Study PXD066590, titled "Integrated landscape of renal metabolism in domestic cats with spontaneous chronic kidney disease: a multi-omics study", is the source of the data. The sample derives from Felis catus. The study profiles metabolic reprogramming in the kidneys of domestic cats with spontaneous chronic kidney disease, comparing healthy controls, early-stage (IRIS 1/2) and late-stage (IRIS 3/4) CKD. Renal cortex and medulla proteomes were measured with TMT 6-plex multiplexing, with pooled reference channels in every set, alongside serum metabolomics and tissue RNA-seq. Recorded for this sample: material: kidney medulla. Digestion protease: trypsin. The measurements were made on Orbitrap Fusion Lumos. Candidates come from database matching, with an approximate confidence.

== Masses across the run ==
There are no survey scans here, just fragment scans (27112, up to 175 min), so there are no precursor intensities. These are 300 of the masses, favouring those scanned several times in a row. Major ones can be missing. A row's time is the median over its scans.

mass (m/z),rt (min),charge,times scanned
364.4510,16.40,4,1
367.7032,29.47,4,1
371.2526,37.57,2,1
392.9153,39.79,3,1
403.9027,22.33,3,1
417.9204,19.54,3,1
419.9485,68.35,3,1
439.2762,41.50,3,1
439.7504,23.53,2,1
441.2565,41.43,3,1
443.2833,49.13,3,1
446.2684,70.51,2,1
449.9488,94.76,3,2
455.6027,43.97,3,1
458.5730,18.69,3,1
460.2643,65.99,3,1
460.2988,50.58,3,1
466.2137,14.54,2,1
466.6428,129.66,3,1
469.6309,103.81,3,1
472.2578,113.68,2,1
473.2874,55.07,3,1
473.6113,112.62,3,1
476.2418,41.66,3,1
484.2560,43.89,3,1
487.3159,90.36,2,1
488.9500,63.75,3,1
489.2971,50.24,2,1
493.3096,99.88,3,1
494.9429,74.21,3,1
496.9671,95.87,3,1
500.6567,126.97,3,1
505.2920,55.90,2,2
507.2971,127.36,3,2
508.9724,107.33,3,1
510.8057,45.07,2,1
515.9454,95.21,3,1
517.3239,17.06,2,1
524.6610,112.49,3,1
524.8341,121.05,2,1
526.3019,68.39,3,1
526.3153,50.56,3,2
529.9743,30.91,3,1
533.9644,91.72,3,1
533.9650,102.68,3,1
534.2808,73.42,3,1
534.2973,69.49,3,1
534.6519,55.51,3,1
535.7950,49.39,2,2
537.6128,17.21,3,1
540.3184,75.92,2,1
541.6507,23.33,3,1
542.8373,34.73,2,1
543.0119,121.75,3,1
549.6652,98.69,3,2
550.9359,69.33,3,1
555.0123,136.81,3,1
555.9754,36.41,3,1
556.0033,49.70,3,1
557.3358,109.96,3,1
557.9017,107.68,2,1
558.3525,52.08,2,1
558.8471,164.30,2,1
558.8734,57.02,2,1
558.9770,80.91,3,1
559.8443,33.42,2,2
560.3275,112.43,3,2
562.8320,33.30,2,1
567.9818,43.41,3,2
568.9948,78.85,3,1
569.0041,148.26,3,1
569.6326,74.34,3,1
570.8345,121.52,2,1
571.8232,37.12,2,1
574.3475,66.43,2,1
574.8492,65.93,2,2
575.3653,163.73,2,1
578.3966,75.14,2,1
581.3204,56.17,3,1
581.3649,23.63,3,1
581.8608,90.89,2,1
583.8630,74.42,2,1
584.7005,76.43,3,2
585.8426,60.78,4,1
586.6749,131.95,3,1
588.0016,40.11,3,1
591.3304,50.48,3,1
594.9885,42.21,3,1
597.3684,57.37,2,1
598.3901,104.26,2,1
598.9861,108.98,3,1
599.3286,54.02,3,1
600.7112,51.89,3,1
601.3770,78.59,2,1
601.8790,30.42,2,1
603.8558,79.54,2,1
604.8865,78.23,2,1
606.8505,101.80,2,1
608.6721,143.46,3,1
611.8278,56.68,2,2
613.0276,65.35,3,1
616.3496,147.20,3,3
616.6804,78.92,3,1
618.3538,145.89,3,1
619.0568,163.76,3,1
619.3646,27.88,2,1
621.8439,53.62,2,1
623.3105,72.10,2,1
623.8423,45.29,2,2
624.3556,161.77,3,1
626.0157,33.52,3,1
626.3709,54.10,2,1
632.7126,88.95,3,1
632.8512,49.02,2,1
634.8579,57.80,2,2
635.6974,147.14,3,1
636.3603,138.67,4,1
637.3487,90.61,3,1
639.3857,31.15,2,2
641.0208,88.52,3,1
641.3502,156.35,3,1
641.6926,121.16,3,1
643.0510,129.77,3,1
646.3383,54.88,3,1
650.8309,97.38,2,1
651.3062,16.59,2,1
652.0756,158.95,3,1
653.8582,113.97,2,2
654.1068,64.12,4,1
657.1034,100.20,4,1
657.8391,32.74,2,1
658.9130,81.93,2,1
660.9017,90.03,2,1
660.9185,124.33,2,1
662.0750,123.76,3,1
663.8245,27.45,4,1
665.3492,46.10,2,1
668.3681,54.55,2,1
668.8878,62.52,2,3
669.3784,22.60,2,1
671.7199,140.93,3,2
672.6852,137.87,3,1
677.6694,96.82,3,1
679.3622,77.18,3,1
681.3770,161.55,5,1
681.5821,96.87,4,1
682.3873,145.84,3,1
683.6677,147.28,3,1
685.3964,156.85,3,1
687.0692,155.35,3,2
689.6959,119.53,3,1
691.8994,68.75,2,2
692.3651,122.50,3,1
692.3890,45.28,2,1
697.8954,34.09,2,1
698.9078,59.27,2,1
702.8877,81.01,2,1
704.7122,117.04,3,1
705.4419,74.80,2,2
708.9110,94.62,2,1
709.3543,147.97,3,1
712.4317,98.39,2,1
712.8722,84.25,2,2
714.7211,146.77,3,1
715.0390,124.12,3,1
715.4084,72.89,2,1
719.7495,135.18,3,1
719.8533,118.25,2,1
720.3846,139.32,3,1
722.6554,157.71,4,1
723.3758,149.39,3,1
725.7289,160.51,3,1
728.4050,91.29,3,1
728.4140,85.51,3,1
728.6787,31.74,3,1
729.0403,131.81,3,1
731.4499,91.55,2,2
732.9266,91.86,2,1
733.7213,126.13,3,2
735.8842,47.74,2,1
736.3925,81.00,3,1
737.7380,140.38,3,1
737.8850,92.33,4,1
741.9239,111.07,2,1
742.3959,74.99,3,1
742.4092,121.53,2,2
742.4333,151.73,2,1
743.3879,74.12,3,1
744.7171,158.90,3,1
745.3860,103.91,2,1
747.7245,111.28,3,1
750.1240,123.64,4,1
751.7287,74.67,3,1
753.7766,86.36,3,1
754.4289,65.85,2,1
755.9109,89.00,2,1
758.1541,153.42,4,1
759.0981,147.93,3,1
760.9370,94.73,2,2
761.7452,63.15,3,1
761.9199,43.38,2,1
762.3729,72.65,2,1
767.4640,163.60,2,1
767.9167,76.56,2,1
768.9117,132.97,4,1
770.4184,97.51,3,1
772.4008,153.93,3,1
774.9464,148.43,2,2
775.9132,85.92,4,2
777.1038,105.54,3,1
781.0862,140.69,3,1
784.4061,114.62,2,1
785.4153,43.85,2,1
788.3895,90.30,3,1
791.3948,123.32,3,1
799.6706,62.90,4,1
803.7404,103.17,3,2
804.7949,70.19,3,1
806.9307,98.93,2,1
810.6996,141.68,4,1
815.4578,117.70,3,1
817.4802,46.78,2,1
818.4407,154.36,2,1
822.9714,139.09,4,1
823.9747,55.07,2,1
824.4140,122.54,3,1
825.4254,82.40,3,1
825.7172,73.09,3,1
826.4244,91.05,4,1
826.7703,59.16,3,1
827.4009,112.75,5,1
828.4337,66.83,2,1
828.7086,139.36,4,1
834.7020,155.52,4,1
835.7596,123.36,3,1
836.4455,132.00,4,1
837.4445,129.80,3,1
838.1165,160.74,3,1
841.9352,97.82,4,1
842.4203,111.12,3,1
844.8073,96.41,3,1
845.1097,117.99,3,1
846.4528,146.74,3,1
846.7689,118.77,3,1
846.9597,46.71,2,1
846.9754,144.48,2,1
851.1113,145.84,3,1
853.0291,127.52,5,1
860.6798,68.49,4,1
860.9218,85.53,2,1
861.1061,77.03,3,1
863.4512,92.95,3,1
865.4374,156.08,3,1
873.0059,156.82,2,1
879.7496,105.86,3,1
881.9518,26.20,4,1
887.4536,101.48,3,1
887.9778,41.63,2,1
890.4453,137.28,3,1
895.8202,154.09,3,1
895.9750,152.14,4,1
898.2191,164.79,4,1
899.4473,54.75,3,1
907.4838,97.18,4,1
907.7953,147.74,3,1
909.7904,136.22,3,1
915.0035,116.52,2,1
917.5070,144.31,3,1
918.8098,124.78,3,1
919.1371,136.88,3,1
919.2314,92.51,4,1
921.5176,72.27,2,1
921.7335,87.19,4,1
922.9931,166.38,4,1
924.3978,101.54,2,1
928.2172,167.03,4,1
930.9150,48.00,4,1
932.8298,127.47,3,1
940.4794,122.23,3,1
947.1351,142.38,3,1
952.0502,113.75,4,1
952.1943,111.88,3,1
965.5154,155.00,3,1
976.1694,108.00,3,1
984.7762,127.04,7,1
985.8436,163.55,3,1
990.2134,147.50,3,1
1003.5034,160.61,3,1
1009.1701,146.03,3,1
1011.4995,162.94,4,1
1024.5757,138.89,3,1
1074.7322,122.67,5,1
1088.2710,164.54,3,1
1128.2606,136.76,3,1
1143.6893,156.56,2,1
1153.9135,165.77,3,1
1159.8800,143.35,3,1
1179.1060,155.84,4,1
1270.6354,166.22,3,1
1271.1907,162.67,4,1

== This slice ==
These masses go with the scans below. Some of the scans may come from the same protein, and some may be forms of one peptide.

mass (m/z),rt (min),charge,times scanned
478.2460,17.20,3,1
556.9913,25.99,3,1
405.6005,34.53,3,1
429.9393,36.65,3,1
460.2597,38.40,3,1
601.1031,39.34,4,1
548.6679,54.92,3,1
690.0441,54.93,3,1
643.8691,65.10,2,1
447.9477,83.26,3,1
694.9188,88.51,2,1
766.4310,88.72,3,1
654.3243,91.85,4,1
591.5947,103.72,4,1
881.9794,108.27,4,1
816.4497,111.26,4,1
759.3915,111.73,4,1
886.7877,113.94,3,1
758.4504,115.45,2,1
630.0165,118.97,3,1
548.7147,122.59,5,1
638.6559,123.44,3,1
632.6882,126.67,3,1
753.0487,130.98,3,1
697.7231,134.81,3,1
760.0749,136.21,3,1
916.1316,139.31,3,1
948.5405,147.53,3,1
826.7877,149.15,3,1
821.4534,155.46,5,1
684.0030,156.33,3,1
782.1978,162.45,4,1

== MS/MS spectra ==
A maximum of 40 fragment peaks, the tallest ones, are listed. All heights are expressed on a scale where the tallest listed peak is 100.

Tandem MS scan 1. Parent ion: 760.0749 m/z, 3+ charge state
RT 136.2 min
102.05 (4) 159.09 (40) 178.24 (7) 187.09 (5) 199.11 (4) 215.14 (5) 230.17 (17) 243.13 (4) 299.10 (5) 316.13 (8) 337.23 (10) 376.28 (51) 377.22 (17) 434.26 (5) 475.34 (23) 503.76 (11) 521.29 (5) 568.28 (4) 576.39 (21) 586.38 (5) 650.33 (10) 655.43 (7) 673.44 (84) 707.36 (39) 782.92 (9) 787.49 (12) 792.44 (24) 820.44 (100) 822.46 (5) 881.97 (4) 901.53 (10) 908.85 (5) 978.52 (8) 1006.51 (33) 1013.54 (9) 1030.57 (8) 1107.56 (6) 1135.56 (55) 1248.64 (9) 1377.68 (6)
Peptide call: [TMT6plex]-GFSEGLWEIENNPTVK[TMT6plex] - 99%
Identified fragments:
102.05  immonium E
159.09  immonium W
199.11  PT internal
215.14  EI-CO internal
230.17  whole tag
243.13  EI internal
316.13  WE internal
337.23  y4++
376.28  y1+
434.26  b2+
475.34  y2+
521.29  b3+
576.39  y3+
650.33  b4+
655.43  y4-H2O+
673.44  y4+
707.36  b5+
787.49  y5+
792.44  a6+
820.44  b6+
901.53  y6+
978.52  a7+
1006.51  b7+
1013.54  y7-NH3+
1030.57  y7+
1107.56  a8+
1135.56  b8+
1248.64  b9+
1377.68  b10+

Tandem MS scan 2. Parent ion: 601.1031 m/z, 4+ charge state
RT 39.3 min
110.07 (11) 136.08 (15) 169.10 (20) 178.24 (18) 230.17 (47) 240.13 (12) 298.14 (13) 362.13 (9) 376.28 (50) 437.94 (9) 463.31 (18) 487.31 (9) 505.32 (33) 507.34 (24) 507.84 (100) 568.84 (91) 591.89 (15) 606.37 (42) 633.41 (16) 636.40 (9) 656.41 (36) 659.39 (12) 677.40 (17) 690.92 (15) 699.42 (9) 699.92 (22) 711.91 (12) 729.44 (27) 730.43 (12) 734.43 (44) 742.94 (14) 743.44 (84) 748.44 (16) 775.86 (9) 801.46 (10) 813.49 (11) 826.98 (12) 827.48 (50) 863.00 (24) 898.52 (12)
Peptide call: [TMT6plex]-VLASGK[TMT6plex]PAESSPAAATEK[TMT6plex] - 99%
Identified fragments:
169.10  PA internal
230.17  whole tag
240.13  PAA internal
298.14  PAE internal
376.28  y1+
487.31  y2-H2O+
505.32  y2+
507.84  b6++
591.89  b8++
606.37  y3+
656.41  b9++
659.39  y4-H2O+
677.40  y4+
690.92  b10-H2O++
699.92  b10++
730.43  y5-H2O+
734.43  b11-H2O++
743.44  b11++
748.44  y5+
801.46  y6-H2O+
827.48  b13++
863.00  b14++
898.52  b15++

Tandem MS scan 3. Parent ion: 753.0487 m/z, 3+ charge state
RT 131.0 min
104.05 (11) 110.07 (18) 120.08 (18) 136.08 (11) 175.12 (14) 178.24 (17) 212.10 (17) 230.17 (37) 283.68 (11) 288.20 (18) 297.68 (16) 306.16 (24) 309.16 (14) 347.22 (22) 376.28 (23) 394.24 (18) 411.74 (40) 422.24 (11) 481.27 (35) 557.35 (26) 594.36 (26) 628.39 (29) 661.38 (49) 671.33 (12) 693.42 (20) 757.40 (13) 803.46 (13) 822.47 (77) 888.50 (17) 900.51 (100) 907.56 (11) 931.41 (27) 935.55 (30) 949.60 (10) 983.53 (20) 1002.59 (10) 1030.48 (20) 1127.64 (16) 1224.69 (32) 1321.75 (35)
Peptide call: [TMT6plex]-VLDAPGGGSMLVMEHLDMR - 90%
Identified fragments:
104.05  immonium M
110.07  immonium H
175.12  y1+
212.10  PGG internal
230.17  whole tag
306.16  y2+
557.35  b3+
628.39  b4+
671.33  y5+
931.41  y7+
983.53  b9+
1030.48  y8+

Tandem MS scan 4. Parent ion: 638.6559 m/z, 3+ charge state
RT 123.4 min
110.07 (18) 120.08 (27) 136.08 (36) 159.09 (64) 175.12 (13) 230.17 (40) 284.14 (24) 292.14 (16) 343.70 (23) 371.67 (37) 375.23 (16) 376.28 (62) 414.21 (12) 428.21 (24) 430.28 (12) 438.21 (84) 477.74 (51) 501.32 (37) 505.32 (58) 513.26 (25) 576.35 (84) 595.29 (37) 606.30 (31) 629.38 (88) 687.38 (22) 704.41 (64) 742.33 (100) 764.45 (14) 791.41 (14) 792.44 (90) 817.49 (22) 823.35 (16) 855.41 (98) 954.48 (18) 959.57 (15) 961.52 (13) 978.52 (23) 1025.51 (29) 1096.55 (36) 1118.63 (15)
Peptide call: [TMT6plex]-SIAQYWLGC[Carbamidomethyl]PAPGHQ - 99%
Identified fragments:
110.07  immonium H
136.08  immonium Y
159.09  immonium W
230.17  whole tag
284.14  y2+
292.14  PGH internal
430.28  b2+
438.21  y4+
501.32  b3+
606.30  y6+
629.38  b4+
764.45  a5+
792.44  b5+
823.35  y8+
978.52  b6+
Looks chimeric with: [TMT6plex]-YSDM[Oxidation]IVAAIQAEK[TMT6plex] (3+, m/z 638.35): y1+ 376.28, y2+ 505.32, y3+ 576.35, b3+ 595.29, y4+ 704.41, b4+ 742.33, y5+ 817.49, b5+ 855.41, b6+ 954.48, y7+ 959.57, b7+ 1025.51, b8+ 1096.55

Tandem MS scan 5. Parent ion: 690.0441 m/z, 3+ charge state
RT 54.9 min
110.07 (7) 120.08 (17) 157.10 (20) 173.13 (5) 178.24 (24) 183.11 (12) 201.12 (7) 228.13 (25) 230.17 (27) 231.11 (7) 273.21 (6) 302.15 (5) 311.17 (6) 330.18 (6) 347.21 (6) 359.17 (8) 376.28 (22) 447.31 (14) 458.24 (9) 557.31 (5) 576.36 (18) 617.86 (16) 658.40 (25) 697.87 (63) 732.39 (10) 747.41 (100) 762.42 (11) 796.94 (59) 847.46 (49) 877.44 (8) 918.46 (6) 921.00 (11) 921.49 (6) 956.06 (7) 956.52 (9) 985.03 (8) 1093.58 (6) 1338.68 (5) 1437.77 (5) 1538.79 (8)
Peptide call: VGAFTVVC[Carbamidomethyl]K[TMT6plex]DADEAK[TMT6plex] - 99%
Identified fragments:
120.08  immonium F
157.10  b2+
173.13  TV-CO internal
183.11  TV-H2O internal
201.12  TV internal
228.13  b3+
230.17  whole tag
376.28  y1+
447.31  y2+
458.24  b5-H2O+
557.31  b6-H2O+
576.36  y3+
617.86  y7++
697.87  y8++
732.39  VC[Carbamidomethyl]K[TMT6plex]D internal
747.41  y9++
762.42  y5+
796.94  y10++
847.46  y11++
877.44  y6+
921.00  y12++
956.52  y13++
985.03  y14++

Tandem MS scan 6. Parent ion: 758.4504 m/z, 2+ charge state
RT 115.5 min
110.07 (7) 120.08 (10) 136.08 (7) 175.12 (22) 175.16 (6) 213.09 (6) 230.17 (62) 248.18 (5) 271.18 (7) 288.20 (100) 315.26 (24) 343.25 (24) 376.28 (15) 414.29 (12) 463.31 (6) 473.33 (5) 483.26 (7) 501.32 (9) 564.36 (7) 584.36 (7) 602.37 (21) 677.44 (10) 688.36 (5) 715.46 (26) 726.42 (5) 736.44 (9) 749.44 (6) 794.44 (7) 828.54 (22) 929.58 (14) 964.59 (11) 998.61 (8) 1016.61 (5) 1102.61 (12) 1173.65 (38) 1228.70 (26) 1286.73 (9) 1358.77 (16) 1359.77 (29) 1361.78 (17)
Peptide call: [TMT6plex]-IASTILTSPDLR - 99%
Identified fragments:
175.12  y1+
213.09  PD internal
230.17  whole tag
271.18  y2-NH3+
288.20  y2+
315.26  a1+
343.25  b1+
414.29  b2+
473.33  a3+
483.26  y4-NH3+
501.32  b3+
584.36  b4-H2O+
602.37  b4+
688.36  y6+
715.46  b5+
749.44  precursor-H2O++
828.54  b6+
929.58  b7+
998.61  b8-H2O+
1102.61  y10+
1173.65  y11+
1228.70  b10+

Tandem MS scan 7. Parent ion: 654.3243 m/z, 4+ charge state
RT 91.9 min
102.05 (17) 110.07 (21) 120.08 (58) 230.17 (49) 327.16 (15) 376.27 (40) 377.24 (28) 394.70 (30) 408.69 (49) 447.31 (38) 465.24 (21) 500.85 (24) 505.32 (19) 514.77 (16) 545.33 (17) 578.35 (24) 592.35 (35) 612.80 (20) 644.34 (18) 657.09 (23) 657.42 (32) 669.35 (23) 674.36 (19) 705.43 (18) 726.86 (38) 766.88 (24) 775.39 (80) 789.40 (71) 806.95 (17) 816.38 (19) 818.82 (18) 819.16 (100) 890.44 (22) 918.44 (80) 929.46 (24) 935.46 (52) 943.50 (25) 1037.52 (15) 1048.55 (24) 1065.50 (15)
Peptide call: [TMT6plex]-FPAEDEFPDLSGHNNHMAK[TMT6plex] - 99%
Identified fragments:
102.05  immonium E
110.07  immonium H
120.08  immonium F
230.17  whole tag
376.27  y1+
377.24  b1+
447.31  y2+
545.33  b3+
578.35  y3+
612.80  y9++
669.35  y10++
674.36  b4+
726.86  y11++
766.88  y12-NH3++
775.39  y12++
789.40  b5+
890.44  a6+
918.44  b6+
943.50  y6+
1065.50  b7+

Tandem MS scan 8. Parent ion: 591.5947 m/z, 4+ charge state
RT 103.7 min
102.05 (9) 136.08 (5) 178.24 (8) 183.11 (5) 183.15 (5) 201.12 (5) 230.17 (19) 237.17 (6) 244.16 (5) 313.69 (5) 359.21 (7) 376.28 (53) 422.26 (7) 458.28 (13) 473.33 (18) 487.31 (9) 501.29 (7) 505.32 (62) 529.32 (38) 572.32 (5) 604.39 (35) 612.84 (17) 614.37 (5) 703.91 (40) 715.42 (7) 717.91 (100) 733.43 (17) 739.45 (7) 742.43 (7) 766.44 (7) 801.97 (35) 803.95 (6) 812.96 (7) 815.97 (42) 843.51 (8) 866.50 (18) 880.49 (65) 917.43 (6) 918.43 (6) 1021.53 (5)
Peptide call: [TMT6plex]-EVAPLEAERPLPVEVEK[TMT6plex] - 99%
Identified fragments:
102.05  immonium E
230.17  whole tag
244.16  y2-H2O++
359.21  b1+
376.28  y1+
458.28  b2+
487.31  y2-H2O+
505.32  y2+
529.32  b3+
604.39  y3+
612.84  b9++
703.91  y10-H2O++
715.42  y4-H2O+
717.91  b11++
733.43  y4+
739.45  b5+
766.44  b12++
803.95  y12-H2O++
812.96  y12++
815.97  b13++
880.49  b14++

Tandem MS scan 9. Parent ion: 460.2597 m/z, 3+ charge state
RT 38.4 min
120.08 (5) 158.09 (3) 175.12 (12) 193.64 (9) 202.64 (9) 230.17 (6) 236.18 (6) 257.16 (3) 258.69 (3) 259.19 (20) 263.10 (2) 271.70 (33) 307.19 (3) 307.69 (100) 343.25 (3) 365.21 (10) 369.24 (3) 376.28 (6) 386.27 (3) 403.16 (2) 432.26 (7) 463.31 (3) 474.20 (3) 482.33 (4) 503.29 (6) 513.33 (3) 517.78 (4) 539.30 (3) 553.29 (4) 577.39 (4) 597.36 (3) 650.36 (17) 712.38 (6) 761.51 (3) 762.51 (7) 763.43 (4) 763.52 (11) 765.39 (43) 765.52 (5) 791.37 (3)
Peptide call: [TMT6plex]-RLN[Deamidated]DFASAVR - 99%
Identified fragments:
120.08  immonium F
158.09  y1-NH3+
175.12  y1+
193.64  b1++
230.17  whole tag
257.16  y2-NH3+
263.10  DF internal
307.69  b3++
365.21  b4++
386.27  b1+
432.26  y4+
482.33  b2-NH3+
503.29  y5+
517.78  b7++
553.29  b8++
597.36  b3-NH3+
650.36  y6+
712.38  b4-NH3+
765.39  y7+

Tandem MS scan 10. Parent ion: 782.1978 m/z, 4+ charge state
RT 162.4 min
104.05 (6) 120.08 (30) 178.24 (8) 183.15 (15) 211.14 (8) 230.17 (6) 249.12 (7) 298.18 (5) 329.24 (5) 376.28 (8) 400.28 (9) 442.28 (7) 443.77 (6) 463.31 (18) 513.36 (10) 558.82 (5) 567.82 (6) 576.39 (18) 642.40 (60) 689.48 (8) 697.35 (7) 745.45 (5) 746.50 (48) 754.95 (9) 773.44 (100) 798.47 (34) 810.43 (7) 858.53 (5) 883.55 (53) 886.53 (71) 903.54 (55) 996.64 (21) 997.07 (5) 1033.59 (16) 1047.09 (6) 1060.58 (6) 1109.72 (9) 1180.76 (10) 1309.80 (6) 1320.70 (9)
Peptide call: [TMT6plex]-VALEMLFTGEPISAQEALLHGLLSK[TMT6plex] - 99%
Identified fragments:
104.05  immonium M
120.08  immonium F
183.15  PI-CO internal
211.14  PI internal
230.17  whole tag
249.12  FT internal
298.18  PIS internal
329.24  b1+
376.28  y1+
400.28  b2+
442.28  y6++
463.31  y2+
513.36  b3+
576.39  y3+
642.40  b4+
689.48  y4+
745.45  a5+
746.50  y5+
754.95  y12++
773.44  b5+
798.47  y13++
858.53  a6+
883.55  y6+
886.53  b6+
903.54  y15++
996.64  y7+
1033.59  b7+
1047.09  y18++
1109.72  y8+
1180.76  y9+
1309.80  y10+
1320.70  b10+

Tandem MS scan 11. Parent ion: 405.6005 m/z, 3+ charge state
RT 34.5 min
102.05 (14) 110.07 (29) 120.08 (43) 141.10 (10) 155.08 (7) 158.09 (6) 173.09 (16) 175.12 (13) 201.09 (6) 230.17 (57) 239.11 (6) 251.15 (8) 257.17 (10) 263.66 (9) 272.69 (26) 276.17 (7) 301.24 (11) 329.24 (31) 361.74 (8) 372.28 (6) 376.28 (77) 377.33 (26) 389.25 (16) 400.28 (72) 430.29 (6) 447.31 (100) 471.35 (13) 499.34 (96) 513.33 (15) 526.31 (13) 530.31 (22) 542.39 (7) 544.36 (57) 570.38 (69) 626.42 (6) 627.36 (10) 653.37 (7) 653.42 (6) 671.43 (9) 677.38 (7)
Peptide call: [TMT6plex]-VAVATPAK[TMT6plex] - 99%
Identified fragments:
155.08  AT-H2O internal
173.09  AT internal
230.17  whole tag
272.69  y3++
301.24  a1+
329.24  b1+
372.28  a2+
376.28  y1+
400.28  b2+
430.29  y2-NH3+
447.31  y2+
471.35  a3+
499.34  b3+
542.39  a4+
544.36  y3+
570.38  b4+
653.42  b5-H2O+
671.43  b5+

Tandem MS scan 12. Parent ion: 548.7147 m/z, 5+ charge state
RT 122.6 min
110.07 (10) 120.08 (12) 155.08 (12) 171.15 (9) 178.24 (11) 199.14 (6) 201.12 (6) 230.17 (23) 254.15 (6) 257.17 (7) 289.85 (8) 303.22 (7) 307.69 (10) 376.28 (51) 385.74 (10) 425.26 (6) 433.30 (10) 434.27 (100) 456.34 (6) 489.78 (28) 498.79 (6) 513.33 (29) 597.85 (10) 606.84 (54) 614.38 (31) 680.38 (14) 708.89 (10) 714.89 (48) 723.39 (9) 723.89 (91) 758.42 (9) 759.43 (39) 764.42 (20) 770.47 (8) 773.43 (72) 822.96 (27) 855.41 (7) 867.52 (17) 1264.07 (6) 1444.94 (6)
Peptide call: [TMT6plex]-ILELNREDFSVVVEPGVTHK[TMT6plex] - 99%
Identified fragments:
110.07  immonium H
120.08  immonium F
155.08  PG internal
171.15  VV-CO internal
199.14  VV internal
201.12  VT internal
230.17  whole tag
254.15  PGV internal
257.17  y2++
289.85  y6+++
307.69  y3++
376.28  y1+
385.74  y5++
425.26  y6-H2O++
434.27  y6++
456.34  b2+
489.78  y7-H2O++
498.79  y7++
513.33  y2+
597.85  y9++
606.84  b8++
614.38  y3+
680.38  b9++
714.89  b10-H2O++
723.89  b10++
764.42  b11-H2O++
770.47  y5+
773.43  b11++
822.96  b12++
867.52  y6+

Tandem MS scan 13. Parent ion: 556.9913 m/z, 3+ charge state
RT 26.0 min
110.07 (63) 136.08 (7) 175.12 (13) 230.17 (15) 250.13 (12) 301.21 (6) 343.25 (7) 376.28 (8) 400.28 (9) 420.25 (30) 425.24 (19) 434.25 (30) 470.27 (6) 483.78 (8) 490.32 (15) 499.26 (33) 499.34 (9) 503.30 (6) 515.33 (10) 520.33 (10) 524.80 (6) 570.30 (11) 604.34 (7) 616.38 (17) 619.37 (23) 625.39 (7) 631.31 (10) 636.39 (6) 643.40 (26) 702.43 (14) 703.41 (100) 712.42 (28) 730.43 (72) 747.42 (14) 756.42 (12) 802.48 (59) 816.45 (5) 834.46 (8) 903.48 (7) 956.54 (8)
Peptide call: [TMT6plex]-AVVGSSHVSTAVAVR - 99%
Identified fragments:
110.07  immonium H
175.12  y1+
230.17  whole tag
301.21  b1+
400.28  b2+
425.24  b7-H2O++
434.25  b7++
470.27  y9++
483.78  b8++
499.34  b3+
515.33  y5+
604.34  b11-H2O++
616.38  y6+
625.39  b5-H2O+
643.40  b5+
702.43  a6+
703.41  y7+
712.42  b6-H2O+
730.43  b6+
802.48  y8+

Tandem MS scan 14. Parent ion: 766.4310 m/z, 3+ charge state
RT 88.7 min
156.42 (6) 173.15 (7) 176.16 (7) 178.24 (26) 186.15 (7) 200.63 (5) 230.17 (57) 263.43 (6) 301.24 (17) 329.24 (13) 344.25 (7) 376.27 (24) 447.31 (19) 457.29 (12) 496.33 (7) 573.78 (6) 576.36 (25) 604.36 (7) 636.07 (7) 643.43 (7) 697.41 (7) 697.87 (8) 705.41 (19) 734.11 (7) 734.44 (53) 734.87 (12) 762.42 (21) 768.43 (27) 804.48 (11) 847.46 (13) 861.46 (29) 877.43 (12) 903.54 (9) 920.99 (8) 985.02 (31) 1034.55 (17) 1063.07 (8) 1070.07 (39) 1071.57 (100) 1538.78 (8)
Relative to scan 5, the neutral mass is about 229.16 Da heavier. The peaks in common include scan 5's y2+, y3+, y5+, y6+, y8++, y11++, y12++ and y14++. Moved by the same mass: that scan's b3+ to 457.29.
Peptide call: [TMT6plex]-VGAFTVVC[Carbamidomethyl]K[TMT6plex]DADEAK[TMT6plex] - 99%
Identified fragments:
230.17  whole tag
301.24  a1+
329.24  b1+
376.27  y1+
447.31  y2+
457.29  b3+
576.36  y3+
604.36  b4+
697.87  y8++
705.41  b5+
762.42  y5+
768.43  b10++
804.48  b6+
847.46  y11++
861.46  b12++
877.43  y6+
903.54  b7+
920.99  y12++
985.02  y14++

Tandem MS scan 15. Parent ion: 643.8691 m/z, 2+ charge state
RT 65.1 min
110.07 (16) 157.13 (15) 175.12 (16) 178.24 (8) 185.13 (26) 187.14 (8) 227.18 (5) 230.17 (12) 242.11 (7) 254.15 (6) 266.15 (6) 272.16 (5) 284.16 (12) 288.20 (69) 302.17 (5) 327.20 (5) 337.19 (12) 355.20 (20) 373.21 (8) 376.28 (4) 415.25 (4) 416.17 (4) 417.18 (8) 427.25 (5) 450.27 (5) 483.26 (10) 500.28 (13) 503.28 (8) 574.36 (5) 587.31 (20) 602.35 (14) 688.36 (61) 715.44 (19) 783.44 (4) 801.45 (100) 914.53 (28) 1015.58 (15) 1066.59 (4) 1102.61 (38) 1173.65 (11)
Compared with scan 6, the neutral mass is about 229.16 Da lighter. Shared peaks include scan 6's y1+, y2+, y6+, y10+ and y11+. Moved by the same mass: scan 6's b2+ to 185.13, b3+ to 272.16, b4+ to 373.21.
Peptide call: IASTILTSPDLR - 99%
Identified fragments:
157.13  a2+
175.12  y1+
185.13  b2+
227.18  IL internal
254.15  b3-H2O+
272.16  b3+
284.16  STI-H2O internal
288.20  y2+
302.17  STI internal
355.20  b4-H2O+
373.21  b4+
415.25  STIL internal
483.26  y4-NH3+
500.28  y4+
587.31  y5+
688.36  y6+
783.44  y7-H2O+
801.45  y7+
914.53  y8+
1015.58  y9+
1102.61  y10+
1173.65  y11+

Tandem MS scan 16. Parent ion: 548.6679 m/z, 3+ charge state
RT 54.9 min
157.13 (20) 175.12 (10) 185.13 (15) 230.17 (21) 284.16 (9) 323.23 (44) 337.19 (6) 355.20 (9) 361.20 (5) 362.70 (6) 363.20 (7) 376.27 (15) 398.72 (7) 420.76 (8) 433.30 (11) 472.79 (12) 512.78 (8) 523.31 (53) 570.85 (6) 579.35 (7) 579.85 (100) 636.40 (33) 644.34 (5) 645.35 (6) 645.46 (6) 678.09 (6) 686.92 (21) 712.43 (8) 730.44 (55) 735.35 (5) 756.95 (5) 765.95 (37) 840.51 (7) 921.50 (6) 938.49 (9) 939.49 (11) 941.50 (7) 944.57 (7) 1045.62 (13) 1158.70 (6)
Compared with scan 15, this peptide measures about 357.26 Da heavier. Recurring here: that scan's b2+. Moved by the same mass: that scan's y2+ to 645.46 (y3+ here), y5+ to 944.57 (y6+ here), y6+ to 1045.62 (y7+ here), y7+ to 1158.70 (y8+ here).
Peptide call: IASTILTSPDLRK[TMT6plex] - 99%
Identified fragments:
157.13  a2+
185.13  b2+
230.17  whole tag
323.23  y3++
355.20  b4-H2O+
376.27  y1+
420.76  y5-NH3++
472.79  y6++
523.31  y7++
570.85  y8-H2O++
579.85  y8++
636.40  y9++
645.46  y3+
686.92  y10++
730.44  y11++
756.95  y12-H2O++
765.95  y12++
840.51  y5-NH3+
944.57  y6+
1045.62  y7+
1158.70  y8+

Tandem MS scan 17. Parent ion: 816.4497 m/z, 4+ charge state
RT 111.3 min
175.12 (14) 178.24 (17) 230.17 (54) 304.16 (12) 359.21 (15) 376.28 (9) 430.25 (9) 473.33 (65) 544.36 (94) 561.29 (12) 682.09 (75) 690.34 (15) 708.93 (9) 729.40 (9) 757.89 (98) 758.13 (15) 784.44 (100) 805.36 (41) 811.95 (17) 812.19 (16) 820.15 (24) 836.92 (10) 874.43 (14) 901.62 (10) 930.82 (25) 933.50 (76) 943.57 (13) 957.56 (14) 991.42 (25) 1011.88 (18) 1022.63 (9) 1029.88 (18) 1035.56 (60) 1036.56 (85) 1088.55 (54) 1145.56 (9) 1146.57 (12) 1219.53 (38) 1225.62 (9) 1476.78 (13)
Peptide call: [TMT6plex]-EAMEDGEIDGNK[TMT6plex]VTLDWAK[TMT6plex]PK[TMT6plex] - 99%
Identified fragments:
230.17  whole tag
359.21  b1+
376.28  y1+
430.25  b2+
473.33  y2+
544.36  y5++
561.29  b3+
682.09  y12+++
690.34  b4+
708.93  y8++
758.13  y14+++
805.36  b5+
811.95  precursor-H2O++++
812.19  precursor-NH3++++
820.15  y16+++
874.43  b12++
901.62  y4+
930.82  b19+++
991.42  b7+
1022.63  y12++
1088.55  b16++
1219.53  b9+

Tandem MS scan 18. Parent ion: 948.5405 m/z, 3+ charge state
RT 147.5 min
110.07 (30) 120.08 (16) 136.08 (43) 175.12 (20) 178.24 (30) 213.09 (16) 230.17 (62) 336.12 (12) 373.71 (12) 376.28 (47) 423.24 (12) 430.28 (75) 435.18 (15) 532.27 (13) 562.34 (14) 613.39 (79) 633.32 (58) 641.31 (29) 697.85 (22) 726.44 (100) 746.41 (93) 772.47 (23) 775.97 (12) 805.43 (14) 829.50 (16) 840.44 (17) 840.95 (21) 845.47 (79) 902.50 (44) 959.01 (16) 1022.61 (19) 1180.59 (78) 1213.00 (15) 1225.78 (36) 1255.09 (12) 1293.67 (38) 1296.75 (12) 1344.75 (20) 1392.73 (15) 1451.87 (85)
Peptide call: [TMT6plex]-GMNTLVGYDLVPEPK[TMT6plex]IIDAALR - 99%
Identified fragments:
136.08  immonium Y
175.12  y1+
230.17  whole tag
336.12  GYD internal
430.28  y4+
435.18  VGYD internal
532.27  b3+
613.39  y9++
633.32  b4+
726.44  y11++
746.41  b5+
775.97  y12++
845.47  b6+
902.50  b7+
1180.59  b9+
1225.78  y9+
1293.67  b10+
1392.73  b11+
1451.87  y11+

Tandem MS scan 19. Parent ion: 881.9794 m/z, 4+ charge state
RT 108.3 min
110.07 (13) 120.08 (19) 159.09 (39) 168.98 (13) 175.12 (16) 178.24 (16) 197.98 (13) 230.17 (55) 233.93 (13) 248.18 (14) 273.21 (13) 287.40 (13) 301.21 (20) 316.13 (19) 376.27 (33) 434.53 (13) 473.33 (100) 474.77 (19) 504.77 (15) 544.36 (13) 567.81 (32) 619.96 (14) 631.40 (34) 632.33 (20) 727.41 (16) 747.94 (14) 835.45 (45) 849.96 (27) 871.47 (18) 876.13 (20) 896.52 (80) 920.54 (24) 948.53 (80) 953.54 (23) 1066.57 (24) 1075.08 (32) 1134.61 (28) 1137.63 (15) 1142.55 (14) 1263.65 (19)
Peptide call: K[TMT6plex]GFSEGLWEIENNPTVK[TMT6plex]ASGYQSAPK[TMT6plex] - 98%
Identified fragments:
120.08  immonium F
159.09  immonium W
230.17  whole tag
316.13  WE internal
376.27  y1+
473.33  y2+
474.77  b7++
544.36  y3+
567.81  b8++
631.40  y4+
632.33  b9++
747.94  y10++
835.45  b6+
896.52  y13++
920.54  a7+
948.53  b7+
953.54  y14++
1066.57  y8+
1075.08  y16++
1134.61  b8+
1263.65  b9+

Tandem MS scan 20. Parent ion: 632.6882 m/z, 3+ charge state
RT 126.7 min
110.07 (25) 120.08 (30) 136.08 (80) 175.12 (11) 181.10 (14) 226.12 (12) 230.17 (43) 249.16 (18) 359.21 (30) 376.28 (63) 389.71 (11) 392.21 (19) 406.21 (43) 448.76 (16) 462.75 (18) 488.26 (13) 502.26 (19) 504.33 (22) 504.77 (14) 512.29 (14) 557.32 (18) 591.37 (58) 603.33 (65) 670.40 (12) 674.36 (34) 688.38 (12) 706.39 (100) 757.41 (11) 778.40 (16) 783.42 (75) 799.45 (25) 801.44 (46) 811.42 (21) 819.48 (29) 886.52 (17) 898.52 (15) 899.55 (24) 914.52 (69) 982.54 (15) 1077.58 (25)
Peptide call: [TMT6plex]-EPFPTIYIDSQK[TMT6plex] - 99%
Identified fragments:
120.08  immonium F
136.08  immonium Y
230.17  whole tag
359.21  b1+
376.28  y1+
504.33  y2+
591.37  y3+
603.33  b3+
688.38  y4-H2O+
706.39  y4+
783.42  b5-H2O+
801.44  b5+
819.48  y5+
886.52  a6+
914.52  b6+
982.54  y6+
1077.58  b7+

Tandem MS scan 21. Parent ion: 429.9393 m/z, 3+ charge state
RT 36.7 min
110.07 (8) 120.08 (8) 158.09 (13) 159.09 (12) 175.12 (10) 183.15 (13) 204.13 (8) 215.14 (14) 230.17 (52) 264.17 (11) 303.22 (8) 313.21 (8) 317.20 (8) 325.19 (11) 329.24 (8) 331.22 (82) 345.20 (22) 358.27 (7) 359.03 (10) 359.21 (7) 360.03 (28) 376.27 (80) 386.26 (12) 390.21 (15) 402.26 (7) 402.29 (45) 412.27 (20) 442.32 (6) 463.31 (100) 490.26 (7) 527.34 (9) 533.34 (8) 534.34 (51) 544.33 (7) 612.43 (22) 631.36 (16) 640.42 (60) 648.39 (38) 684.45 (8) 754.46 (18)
Peptide call: [TMT6plex]-TVPLNASK[TMT6plex] - 99%
Identified fragments:
230.17  whole tag
303.22  a1+
325.19  PLN internal
331.22  b1+
358.27  y1-H2O+
376.27  y1+
402.29  a2+
412.27  b2-H2O+
463.31  y2+
527.34  b3+
534.34  y3+
612.43  a4+
631.36  y4-NH3+
640.42  b4+
648.39  y4+
754.46  b5+

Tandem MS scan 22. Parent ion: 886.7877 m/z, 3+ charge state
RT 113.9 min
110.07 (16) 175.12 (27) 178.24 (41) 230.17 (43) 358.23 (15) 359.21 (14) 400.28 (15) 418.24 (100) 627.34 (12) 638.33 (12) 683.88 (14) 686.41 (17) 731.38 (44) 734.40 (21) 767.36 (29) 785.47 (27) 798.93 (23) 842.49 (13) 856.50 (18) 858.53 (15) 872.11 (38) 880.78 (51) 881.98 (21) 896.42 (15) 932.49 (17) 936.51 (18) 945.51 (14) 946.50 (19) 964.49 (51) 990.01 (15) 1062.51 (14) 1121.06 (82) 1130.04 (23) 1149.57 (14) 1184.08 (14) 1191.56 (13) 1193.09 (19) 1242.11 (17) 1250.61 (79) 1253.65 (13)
Peptide call: [TMT6plex]-GLSEDTTEETLK[TMT6plex]ESFDGSVR - 99%
Identified fragments:
175.12  y1+
230.17  whole tag
400.28  b2+
418.24  y4+
627.34  y9++
683.88  y10++
731.38  b5+
734.40  y11++
767.36  y7+
798.93  y12++
880.78  precursor-H2O+++
881.98  b12++
896.42  y8+
946.50  b13++
964.49  y15++
990.01  b14++
1062.51  b8+
1121.06  b16++
1130.04  y18++
1149.57  b17++
1184.08  b18-H2O++
1191.56  b9+
1193.09  b18++
1253.65  y9+

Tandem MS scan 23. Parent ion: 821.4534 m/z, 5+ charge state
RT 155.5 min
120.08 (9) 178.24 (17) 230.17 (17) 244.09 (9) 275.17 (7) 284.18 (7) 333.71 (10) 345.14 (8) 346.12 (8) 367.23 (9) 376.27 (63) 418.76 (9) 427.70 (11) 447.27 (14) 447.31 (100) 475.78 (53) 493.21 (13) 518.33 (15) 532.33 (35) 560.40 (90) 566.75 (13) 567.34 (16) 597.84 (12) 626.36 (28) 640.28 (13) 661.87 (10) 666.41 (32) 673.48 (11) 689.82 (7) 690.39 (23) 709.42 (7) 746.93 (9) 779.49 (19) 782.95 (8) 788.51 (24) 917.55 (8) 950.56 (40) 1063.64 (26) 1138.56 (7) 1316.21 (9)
Peptide call: [TMT6plex]-HVTVIGGGLMGAGIAQVAAATGHTVMLVDQTEDILAK[TMT6plex] - 99%
Identified fragments:
230.17  whole tag
244.09  DQ internal
275.17  b3-H2O++
284.18  b3++
333.71  b4++
345.14  DQT internal
346.12  TED internal
367.23  b1+
376.27  y1+
418.76  b6++
447.27  b7++
447.31  y2+
475.78  b8++
532.33  b9++
560.40  y3+
567.34  b3+
597.84  b10++
626.36  b11++
661.87  b12++
666.41  b4+
673.48  y4+
690.39  b13++
746.93  b14++
779.49  b5+
788.51  y5+
917.55  y6+
950.56  b8+
1063.64  b9+

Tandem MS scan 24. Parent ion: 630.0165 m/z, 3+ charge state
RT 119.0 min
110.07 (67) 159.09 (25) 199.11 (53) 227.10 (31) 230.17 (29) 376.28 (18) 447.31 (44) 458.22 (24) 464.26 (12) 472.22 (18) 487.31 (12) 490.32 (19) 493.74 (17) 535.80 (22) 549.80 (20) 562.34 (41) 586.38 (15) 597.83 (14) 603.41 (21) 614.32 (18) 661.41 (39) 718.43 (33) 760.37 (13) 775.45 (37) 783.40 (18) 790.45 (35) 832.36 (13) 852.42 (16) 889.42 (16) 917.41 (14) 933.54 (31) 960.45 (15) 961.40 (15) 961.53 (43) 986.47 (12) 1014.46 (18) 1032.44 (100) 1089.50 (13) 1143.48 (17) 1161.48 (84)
Peptide call: [TMT6plex]-FIIDGWHEVDAK[TMT6plex] - 99%
Identified fragments:
110.07  immonium H
159.09  immonium W
230.17  whole tag
376.28  y1+
447.31  y2+
464.26  y6++
472.22  IDGW internal
490.32  b2+
549.80  b7++
562.34  y3+
603.41  b3+
614.32  b8++
661.41  y4+
718.43  b4+
775.45  b5+
790.45  y5+
933.54  a6+
961.53  b6+

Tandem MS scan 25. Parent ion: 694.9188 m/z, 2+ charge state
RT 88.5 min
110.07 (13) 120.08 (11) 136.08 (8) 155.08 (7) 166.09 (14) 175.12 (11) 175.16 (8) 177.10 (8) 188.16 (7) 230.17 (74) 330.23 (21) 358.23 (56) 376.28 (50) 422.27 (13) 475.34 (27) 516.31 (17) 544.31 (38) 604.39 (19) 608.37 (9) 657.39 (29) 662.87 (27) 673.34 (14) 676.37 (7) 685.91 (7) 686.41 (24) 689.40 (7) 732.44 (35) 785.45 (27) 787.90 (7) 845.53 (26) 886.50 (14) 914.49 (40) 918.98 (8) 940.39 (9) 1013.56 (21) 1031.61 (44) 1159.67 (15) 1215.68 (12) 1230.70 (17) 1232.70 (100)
Peptide call: [TMT6plex]-QWLQEVK[TMT6plex] - 99%
Identified fragments:
230.17  whole tag
330.23  a1+
358.23  b1+
376.28  y1+
475.34  y2+
544.31  b2+
604.39  y3+
657.39  b3+
685.91  precursor-H2O++
686.41  precursor-NH3++
732.44  y4+
785.45  b4+
845.53  y5+
886.50  a5+
914.49  b5+
1013.56  b6+
1031.61  y6+

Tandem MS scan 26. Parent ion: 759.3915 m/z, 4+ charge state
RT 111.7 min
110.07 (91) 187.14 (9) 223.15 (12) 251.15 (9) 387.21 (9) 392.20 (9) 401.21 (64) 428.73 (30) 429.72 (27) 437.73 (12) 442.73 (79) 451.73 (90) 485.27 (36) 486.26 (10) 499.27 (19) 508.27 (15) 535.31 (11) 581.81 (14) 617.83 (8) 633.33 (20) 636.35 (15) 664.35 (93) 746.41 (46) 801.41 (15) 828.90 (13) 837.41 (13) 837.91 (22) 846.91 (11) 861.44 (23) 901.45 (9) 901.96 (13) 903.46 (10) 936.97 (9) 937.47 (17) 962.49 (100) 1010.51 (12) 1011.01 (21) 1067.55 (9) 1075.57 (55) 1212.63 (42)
Peptide call: [TMT6plex]-FASEHTIFASNTSSLHITDIANATTR - 99%
Identified fragments:
110.07  immonium H
223.15  LH-CO internal
251.15  LH internal
392.20  b5-H2O++
401.21  b5++
442.73  b6-H2O++
451.73  b6++
499.27  b7-H2O++
508.27  b7++
535.31  b3+
581.81  b8++
633.33  y6+
636.35  a4+
664.35  b4+
746.41  y7+
801.41  b5+
861.44  y8+
901.45  y17++
901.96  y17++ M+1
936.97  y18++
937.47  y18++ M+1
962.49  y9+
1010.51  y19++
1011.01  y19++ M+1
1075.57  y10+
1212.63  y11+

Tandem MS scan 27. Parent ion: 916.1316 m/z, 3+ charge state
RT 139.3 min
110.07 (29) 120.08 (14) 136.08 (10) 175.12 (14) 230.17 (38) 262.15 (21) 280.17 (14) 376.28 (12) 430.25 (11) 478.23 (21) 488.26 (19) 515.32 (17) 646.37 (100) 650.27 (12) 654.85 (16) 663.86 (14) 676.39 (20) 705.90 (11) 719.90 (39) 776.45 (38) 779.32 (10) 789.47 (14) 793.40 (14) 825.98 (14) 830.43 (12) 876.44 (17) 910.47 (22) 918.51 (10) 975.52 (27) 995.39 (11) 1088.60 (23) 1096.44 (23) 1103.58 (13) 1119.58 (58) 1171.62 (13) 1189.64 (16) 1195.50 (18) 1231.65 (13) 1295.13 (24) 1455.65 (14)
Peptide call: [TMT6plex]-EALK[TMT6plex]EFDFLVTSEEGDSESR - 99%
Identified fragments:
120.08  immonium F
175.12  y1+
230.17  whole tag
262.15  y2+
430.25  b2+
478.23  y4+
515.32  b5++
646.37  b7++
650.27  y6+
719.90  b8++
776.45  b9++
779.32  y7+
825.98  b10++
910.47  precursor-NH3+++
995.39  y9+
1096.44  y10+
1195.50  y11+
1455.65  y13+

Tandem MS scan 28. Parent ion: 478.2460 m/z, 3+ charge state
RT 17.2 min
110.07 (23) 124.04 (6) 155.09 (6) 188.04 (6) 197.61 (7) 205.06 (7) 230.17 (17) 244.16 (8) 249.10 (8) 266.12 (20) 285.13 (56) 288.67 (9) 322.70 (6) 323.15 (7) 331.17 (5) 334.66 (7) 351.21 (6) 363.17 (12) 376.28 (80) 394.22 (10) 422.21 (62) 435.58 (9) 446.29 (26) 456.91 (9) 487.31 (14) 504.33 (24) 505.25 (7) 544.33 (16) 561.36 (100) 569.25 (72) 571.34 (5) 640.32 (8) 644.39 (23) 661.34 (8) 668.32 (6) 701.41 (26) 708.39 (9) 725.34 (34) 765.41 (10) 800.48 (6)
Peptide call: no peptide assigned

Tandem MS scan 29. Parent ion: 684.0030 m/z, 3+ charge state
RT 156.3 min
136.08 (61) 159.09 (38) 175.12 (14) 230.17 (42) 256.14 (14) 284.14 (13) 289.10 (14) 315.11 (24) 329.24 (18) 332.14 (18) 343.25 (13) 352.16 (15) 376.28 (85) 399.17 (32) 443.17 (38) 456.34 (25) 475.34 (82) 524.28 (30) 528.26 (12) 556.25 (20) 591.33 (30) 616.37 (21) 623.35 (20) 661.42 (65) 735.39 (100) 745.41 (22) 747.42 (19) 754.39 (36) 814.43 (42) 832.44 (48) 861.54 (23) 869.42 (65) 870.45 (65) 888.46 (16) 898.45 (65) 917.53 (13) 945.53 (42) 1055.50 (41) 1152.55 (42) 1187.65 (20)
Peptide call: [TMT6plex]-VFDSGYPWDMVFTTR - 99%
Identified fragments:
136.08  immonium Y
159.09  immonium W
175.12  y1+
230.17  whole tag
256.14  PW-CO internal
284.14  PW internal
329.24  b1+
399.17  PWD internal
524.28  y4+
591.33  b3+
623.35  y5+
735.39  b5+
754.39  y6+
869.42  y7+
870.45  a6+
898.45  b6+
1055.50  y8+
1152.55  y9+

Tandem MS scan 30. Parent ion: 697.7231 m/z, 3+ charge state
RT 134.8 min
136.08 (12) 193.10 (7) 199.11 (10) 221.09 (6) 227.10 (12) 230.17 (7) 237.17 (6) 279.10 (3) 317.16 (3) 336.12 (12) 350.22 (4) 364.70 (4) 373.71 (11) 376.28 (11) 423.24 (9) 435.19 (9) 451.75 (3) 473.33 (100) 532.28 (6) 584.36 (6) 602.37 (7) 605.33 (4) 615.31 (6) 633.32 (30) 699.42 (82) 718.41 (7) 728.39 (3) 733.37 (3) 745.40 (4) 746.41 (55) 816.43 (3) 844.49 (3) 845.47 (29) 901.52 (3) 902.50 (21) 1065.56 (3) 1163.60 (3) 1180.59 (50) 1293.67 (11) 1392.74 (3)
Relative to scan 18, this peptide measures about 752.45 Da lighter. Shared peaks include that scan's b3+, b4+, b5+, b6+, b7+, b9+, b10+ and b11+. Moved by the same mass, divided by the ion's charge: that scan's y9+ to 473.33 (y2+ here), y9++ to 237.17 (y2++ here), y11+ to 699.42 (y4+ here), y11++ to 350.22 (y4++ here).
Peptide call: [TMT6plex]-GMNTLVGYDLVPEPK[TMT6plex] - 99%
Identified fragments:
136.08  immonium Y
193.10  GY-CO internal
199.11  PE-CO internal
221.09  GY internal
227.10  PE internal
230.17  whole tag
237.17  y2++
279.10  YD internal
336.12  GYD internal
350.22  y4++
376.28  y1+
435.19  VGYD internal
473.33  y2+
532.28  b3+
584.36  y3-H2O+
602.37  y3+
605.33  a4+
615.31  b4-H2O+
633.32  b4+
699.42  y4+
718.41  a5+
728.39  b5-H2O+
746.41  b5+
845.47  b6+
902.50  b7+
1065.56  b8+
1180.59  b9+
1293.67  b10+
1392.74  b11+
Looks chimeric with: [TMT6plex]-LATSLEGFDIASVQQQR (3+, m/z 698.05): y6+ 745.40, y7+ 816.43, b6+ 844.49, b7+ 901.52

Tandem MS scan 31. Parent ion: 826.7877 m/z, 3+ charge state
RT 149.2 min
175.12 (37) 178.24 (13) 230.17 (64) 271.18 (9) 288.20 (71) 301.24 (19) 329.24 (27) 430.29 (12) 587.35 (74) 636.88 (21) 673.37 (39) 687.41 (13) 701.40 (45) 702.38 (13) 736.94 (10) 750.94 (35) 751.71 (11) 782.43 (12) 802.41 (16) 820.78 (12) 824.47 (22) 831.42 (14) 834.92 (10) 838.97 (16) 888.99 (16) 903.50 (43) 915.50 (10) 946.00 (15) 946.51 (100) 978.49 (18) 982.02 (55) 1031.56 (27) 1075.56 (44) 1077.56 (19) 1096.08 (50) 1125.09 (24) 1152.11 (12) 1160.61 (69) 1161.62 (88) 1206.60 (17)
Peptide call: [TMT6plex]-VTQDELK[TMT6plex]EVFEDAVEIR - 99%
Identified fragments:
175.12  y1+
230.17  whole tag
271.18  y2-NH3+
288.20  y2+
301.24  a1+
329.24  b1+
430.29  b2+
587.35  y5+
636.88  b7++
673.37  b4+
701.40  b8++
702.38  y6+
750.94  b9++
782.43  y11++
802.41  b5+
820.78  precursor-H2O+++
824.47  b10++
831.42  y7+
838.97  y12++
888.99  b11++
903.50  y13++
915.50  b6+
946.51  b12++
978.49  y8+
982.02  b13++
1031.56  b14++
1075.56  y16++
1077.56  y9+
1096.08  b15++
1206.60  y10+

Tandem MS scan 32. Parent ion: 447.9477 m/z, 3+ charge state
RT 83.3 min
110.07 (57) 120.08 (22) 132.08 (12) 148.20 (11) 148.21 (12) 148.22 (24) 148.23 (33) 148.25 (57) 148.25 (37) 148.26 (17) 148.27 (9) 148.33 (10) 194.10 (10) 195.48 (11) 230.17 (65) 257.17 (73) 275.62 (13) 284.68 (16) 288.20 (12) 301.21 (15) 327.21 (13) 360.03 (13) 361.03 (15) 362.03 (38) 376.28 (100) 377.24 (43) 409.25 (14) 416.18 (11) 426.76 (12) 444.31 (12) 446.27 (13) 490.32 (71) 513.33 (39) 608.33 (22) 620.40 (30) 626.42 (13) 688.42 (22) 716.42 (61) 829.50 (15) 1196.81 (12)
Peptide call: [TMT6plex]-FLQ[Deamidated]PIHK[TMT6plex] - 85%; or [TMT6plex]-FLPQ[Deamidated]IHK[TMT6plex] - 5%
The order of two neighbouring residues is in doubt.
Identified fragments for the leading candidate:
110.07  immonium H
120.08  immonium F
230.17  whole tag
257.17  y2++
376.28  y1+
377.24  b1+
426.76  y5++
490.32  b2+
513.33  y2+
626.42  y3+
688.42  a4+
716.42  b4+
829.50  b5+

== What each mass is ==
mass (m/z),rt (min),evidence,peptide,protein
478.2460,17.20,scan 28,unknown,-
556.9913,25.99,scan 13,[TMT6plex]-AVVGSSHVSTAVAVR,LDHD
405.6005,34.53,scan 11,[TMT6plex]-VAVATPAK[TMT6plex],NCL
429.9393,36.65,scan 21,[TMT6plex]-TVPLNASK[TMT6plex],VAPA
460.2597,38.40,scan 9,[TMT6plex]-RLN[Deamidated]DFASAVR,COX5A
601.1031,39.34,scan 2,[TMT6plex]-VLASGK[TMT6plex]PAESSPAAATEK[TMT6plex],NADH dehydrogenase [ubiquinone] 1 alpha subcomplex subunit 7 (A0ABI8ASG2)
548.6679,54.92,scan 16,IASTILTSPDLRK[TMT6plex],GOT2
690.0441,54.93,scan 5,VGAFTVVC[Carbamidomethyl]K[TMT6plex]DADEAK[TMT6plex],GOT2
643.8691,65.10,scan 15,IASTILTSPDLR,GOT2
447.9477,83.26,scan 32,[TMT6plex]-FLQ[Deamidated]PIHK[TMT6plex],SEC23B
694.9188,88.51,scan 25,[TMT6plex]-QWLQEVK[TMT6plex],GOT2
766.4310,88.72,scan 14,[TMT6plex]-VGAFTVVC[Carbamidomethyl]K[TMT6plex]DADEAK[TMT6plex],GOT2
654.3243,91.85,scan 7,[TMT6plex]-FPAEDEFPDLSGHNNHMAK[TMT6plex],CKB
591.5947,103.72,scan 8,[TMT6plex]-EVAPLEAERPLPVEVEK[TMT6plex],HDGF
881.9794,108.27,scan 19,K[TMT6plex]GFSEGLWEIENNPTVK[TMT6plex]ASGYQSAPK[TMT6plex],HDGF
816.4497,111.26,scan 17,[TMT6plex]-EAMEDGEIDGNK[TMT6plex]VTLDWAK[TMT6plex]PK[TMT6plex],NCL
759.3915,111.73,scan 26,[TMT6plex]-FASEHTIFASNTSSLHITDIANATTR,HADH
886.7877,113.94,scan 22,[TMT6plex]-GLSEDTTEETLK[TMT6plex]ESFDGSVR,NCL
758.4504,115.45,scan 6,[TMT6plex]-IASTILTSPDLR,GOT2
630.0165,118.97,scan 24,[TMT6plex]-FIIDGWHEVDAK[TMT6plex],HADH
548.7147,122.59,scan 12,[TMT6plex]-ILELNREDFSVVVEPGVTHK[TMT6plex],LDHD
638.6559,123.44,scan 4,[TMT6plex]-SIAQYWLGC[Carbamidomethyl]PAPGHQ,VTN
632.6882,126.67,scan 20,[TMT6plex]-EPFPTIYIDSQK[TMT6plex],NARS1
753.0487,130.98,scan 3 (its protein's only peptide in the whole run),[TMT6plex]-VLDAPGGGSMLVMEHLDMR,FN3KRP (rests on one peptide)
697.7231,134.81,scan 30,[TMT6plex]-GMNTLVGYDLVPEPK[TMT6plex],COX5A
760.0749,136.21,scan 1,[TMT6plex]-GFSEGLWEIENNPTVK[TMT6plex],HDGF
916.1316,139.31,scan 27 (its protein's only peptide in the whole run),[TMT6plex]-EALK[TMT6plex]EFDFLVTSEEGDSESR,STRN (rests on one peptide)
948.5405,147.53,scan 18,[TMT6plex]-GMNTLVGYDLVPEPK[TMT6plex]IIDAALR,COX5A
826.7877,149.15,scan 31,[TMT6plex]-VTQDELK[TMT6plex]EVFEDAVEIR,NCL
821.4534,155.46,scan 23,[TMT6plex]-HVTVIGGGLMGAGIAQVAAATGHTVMLVDQTEDILAK[TMT6plex],HADH
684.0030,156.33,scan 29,[TMT6plex]-VFDSGYPWDMVFTTR,FMO1
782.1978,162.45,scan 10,[TMT6plex]-VALEMLFTGEPISAQEALLHGLLSK[TMT6plex],ECHDC3

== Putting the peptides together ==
- Scans 1, 8 and 19: 3 peptides of PWWP domain-containing protein (HDGF, A0ABI7X3L9). These scans cover residues 80-105 and 181-197 of its 239 residues.
- Scans 5, 6, 14, 15, 16 and 25: 4 peptides of Aspartate aminotransferase (GOT2, A0ABI7W0V2). These scans cover residues 245-259 and 283-302 of its 387 residues.
- Scans 9, 18 and 30: 3 peptides of Cytochrome c oxidase subunit 5A, mitochondrial (COX5A, A0ABI7ZZN3). These scans cover residues 36-57 and 61-70 of its 113 residues.
- Scans 11, 17, 22 and 31: 4 peptides of Nucleolin (NCL, A0ABI7ZIZ4). These scans cover residues 111-118, 448-464, 622-641 and 672-692 of its 754 residues.
- Scans 12 and 13: 2 peptides of D-lactate dehydrogenase (cytochrome) (LDHD, A0ABI7W2A6). These scans cover residues 38-52 and 123-142 of its 508 residues.
- Scans 23, 24 and 26: 3 peptides of 3-hydroxyacyl-CoA dehydrogenase (HADH, A0ABI7YC58). These scans cover residues 29-65, 137-162 and 272-283 of its 314 residues.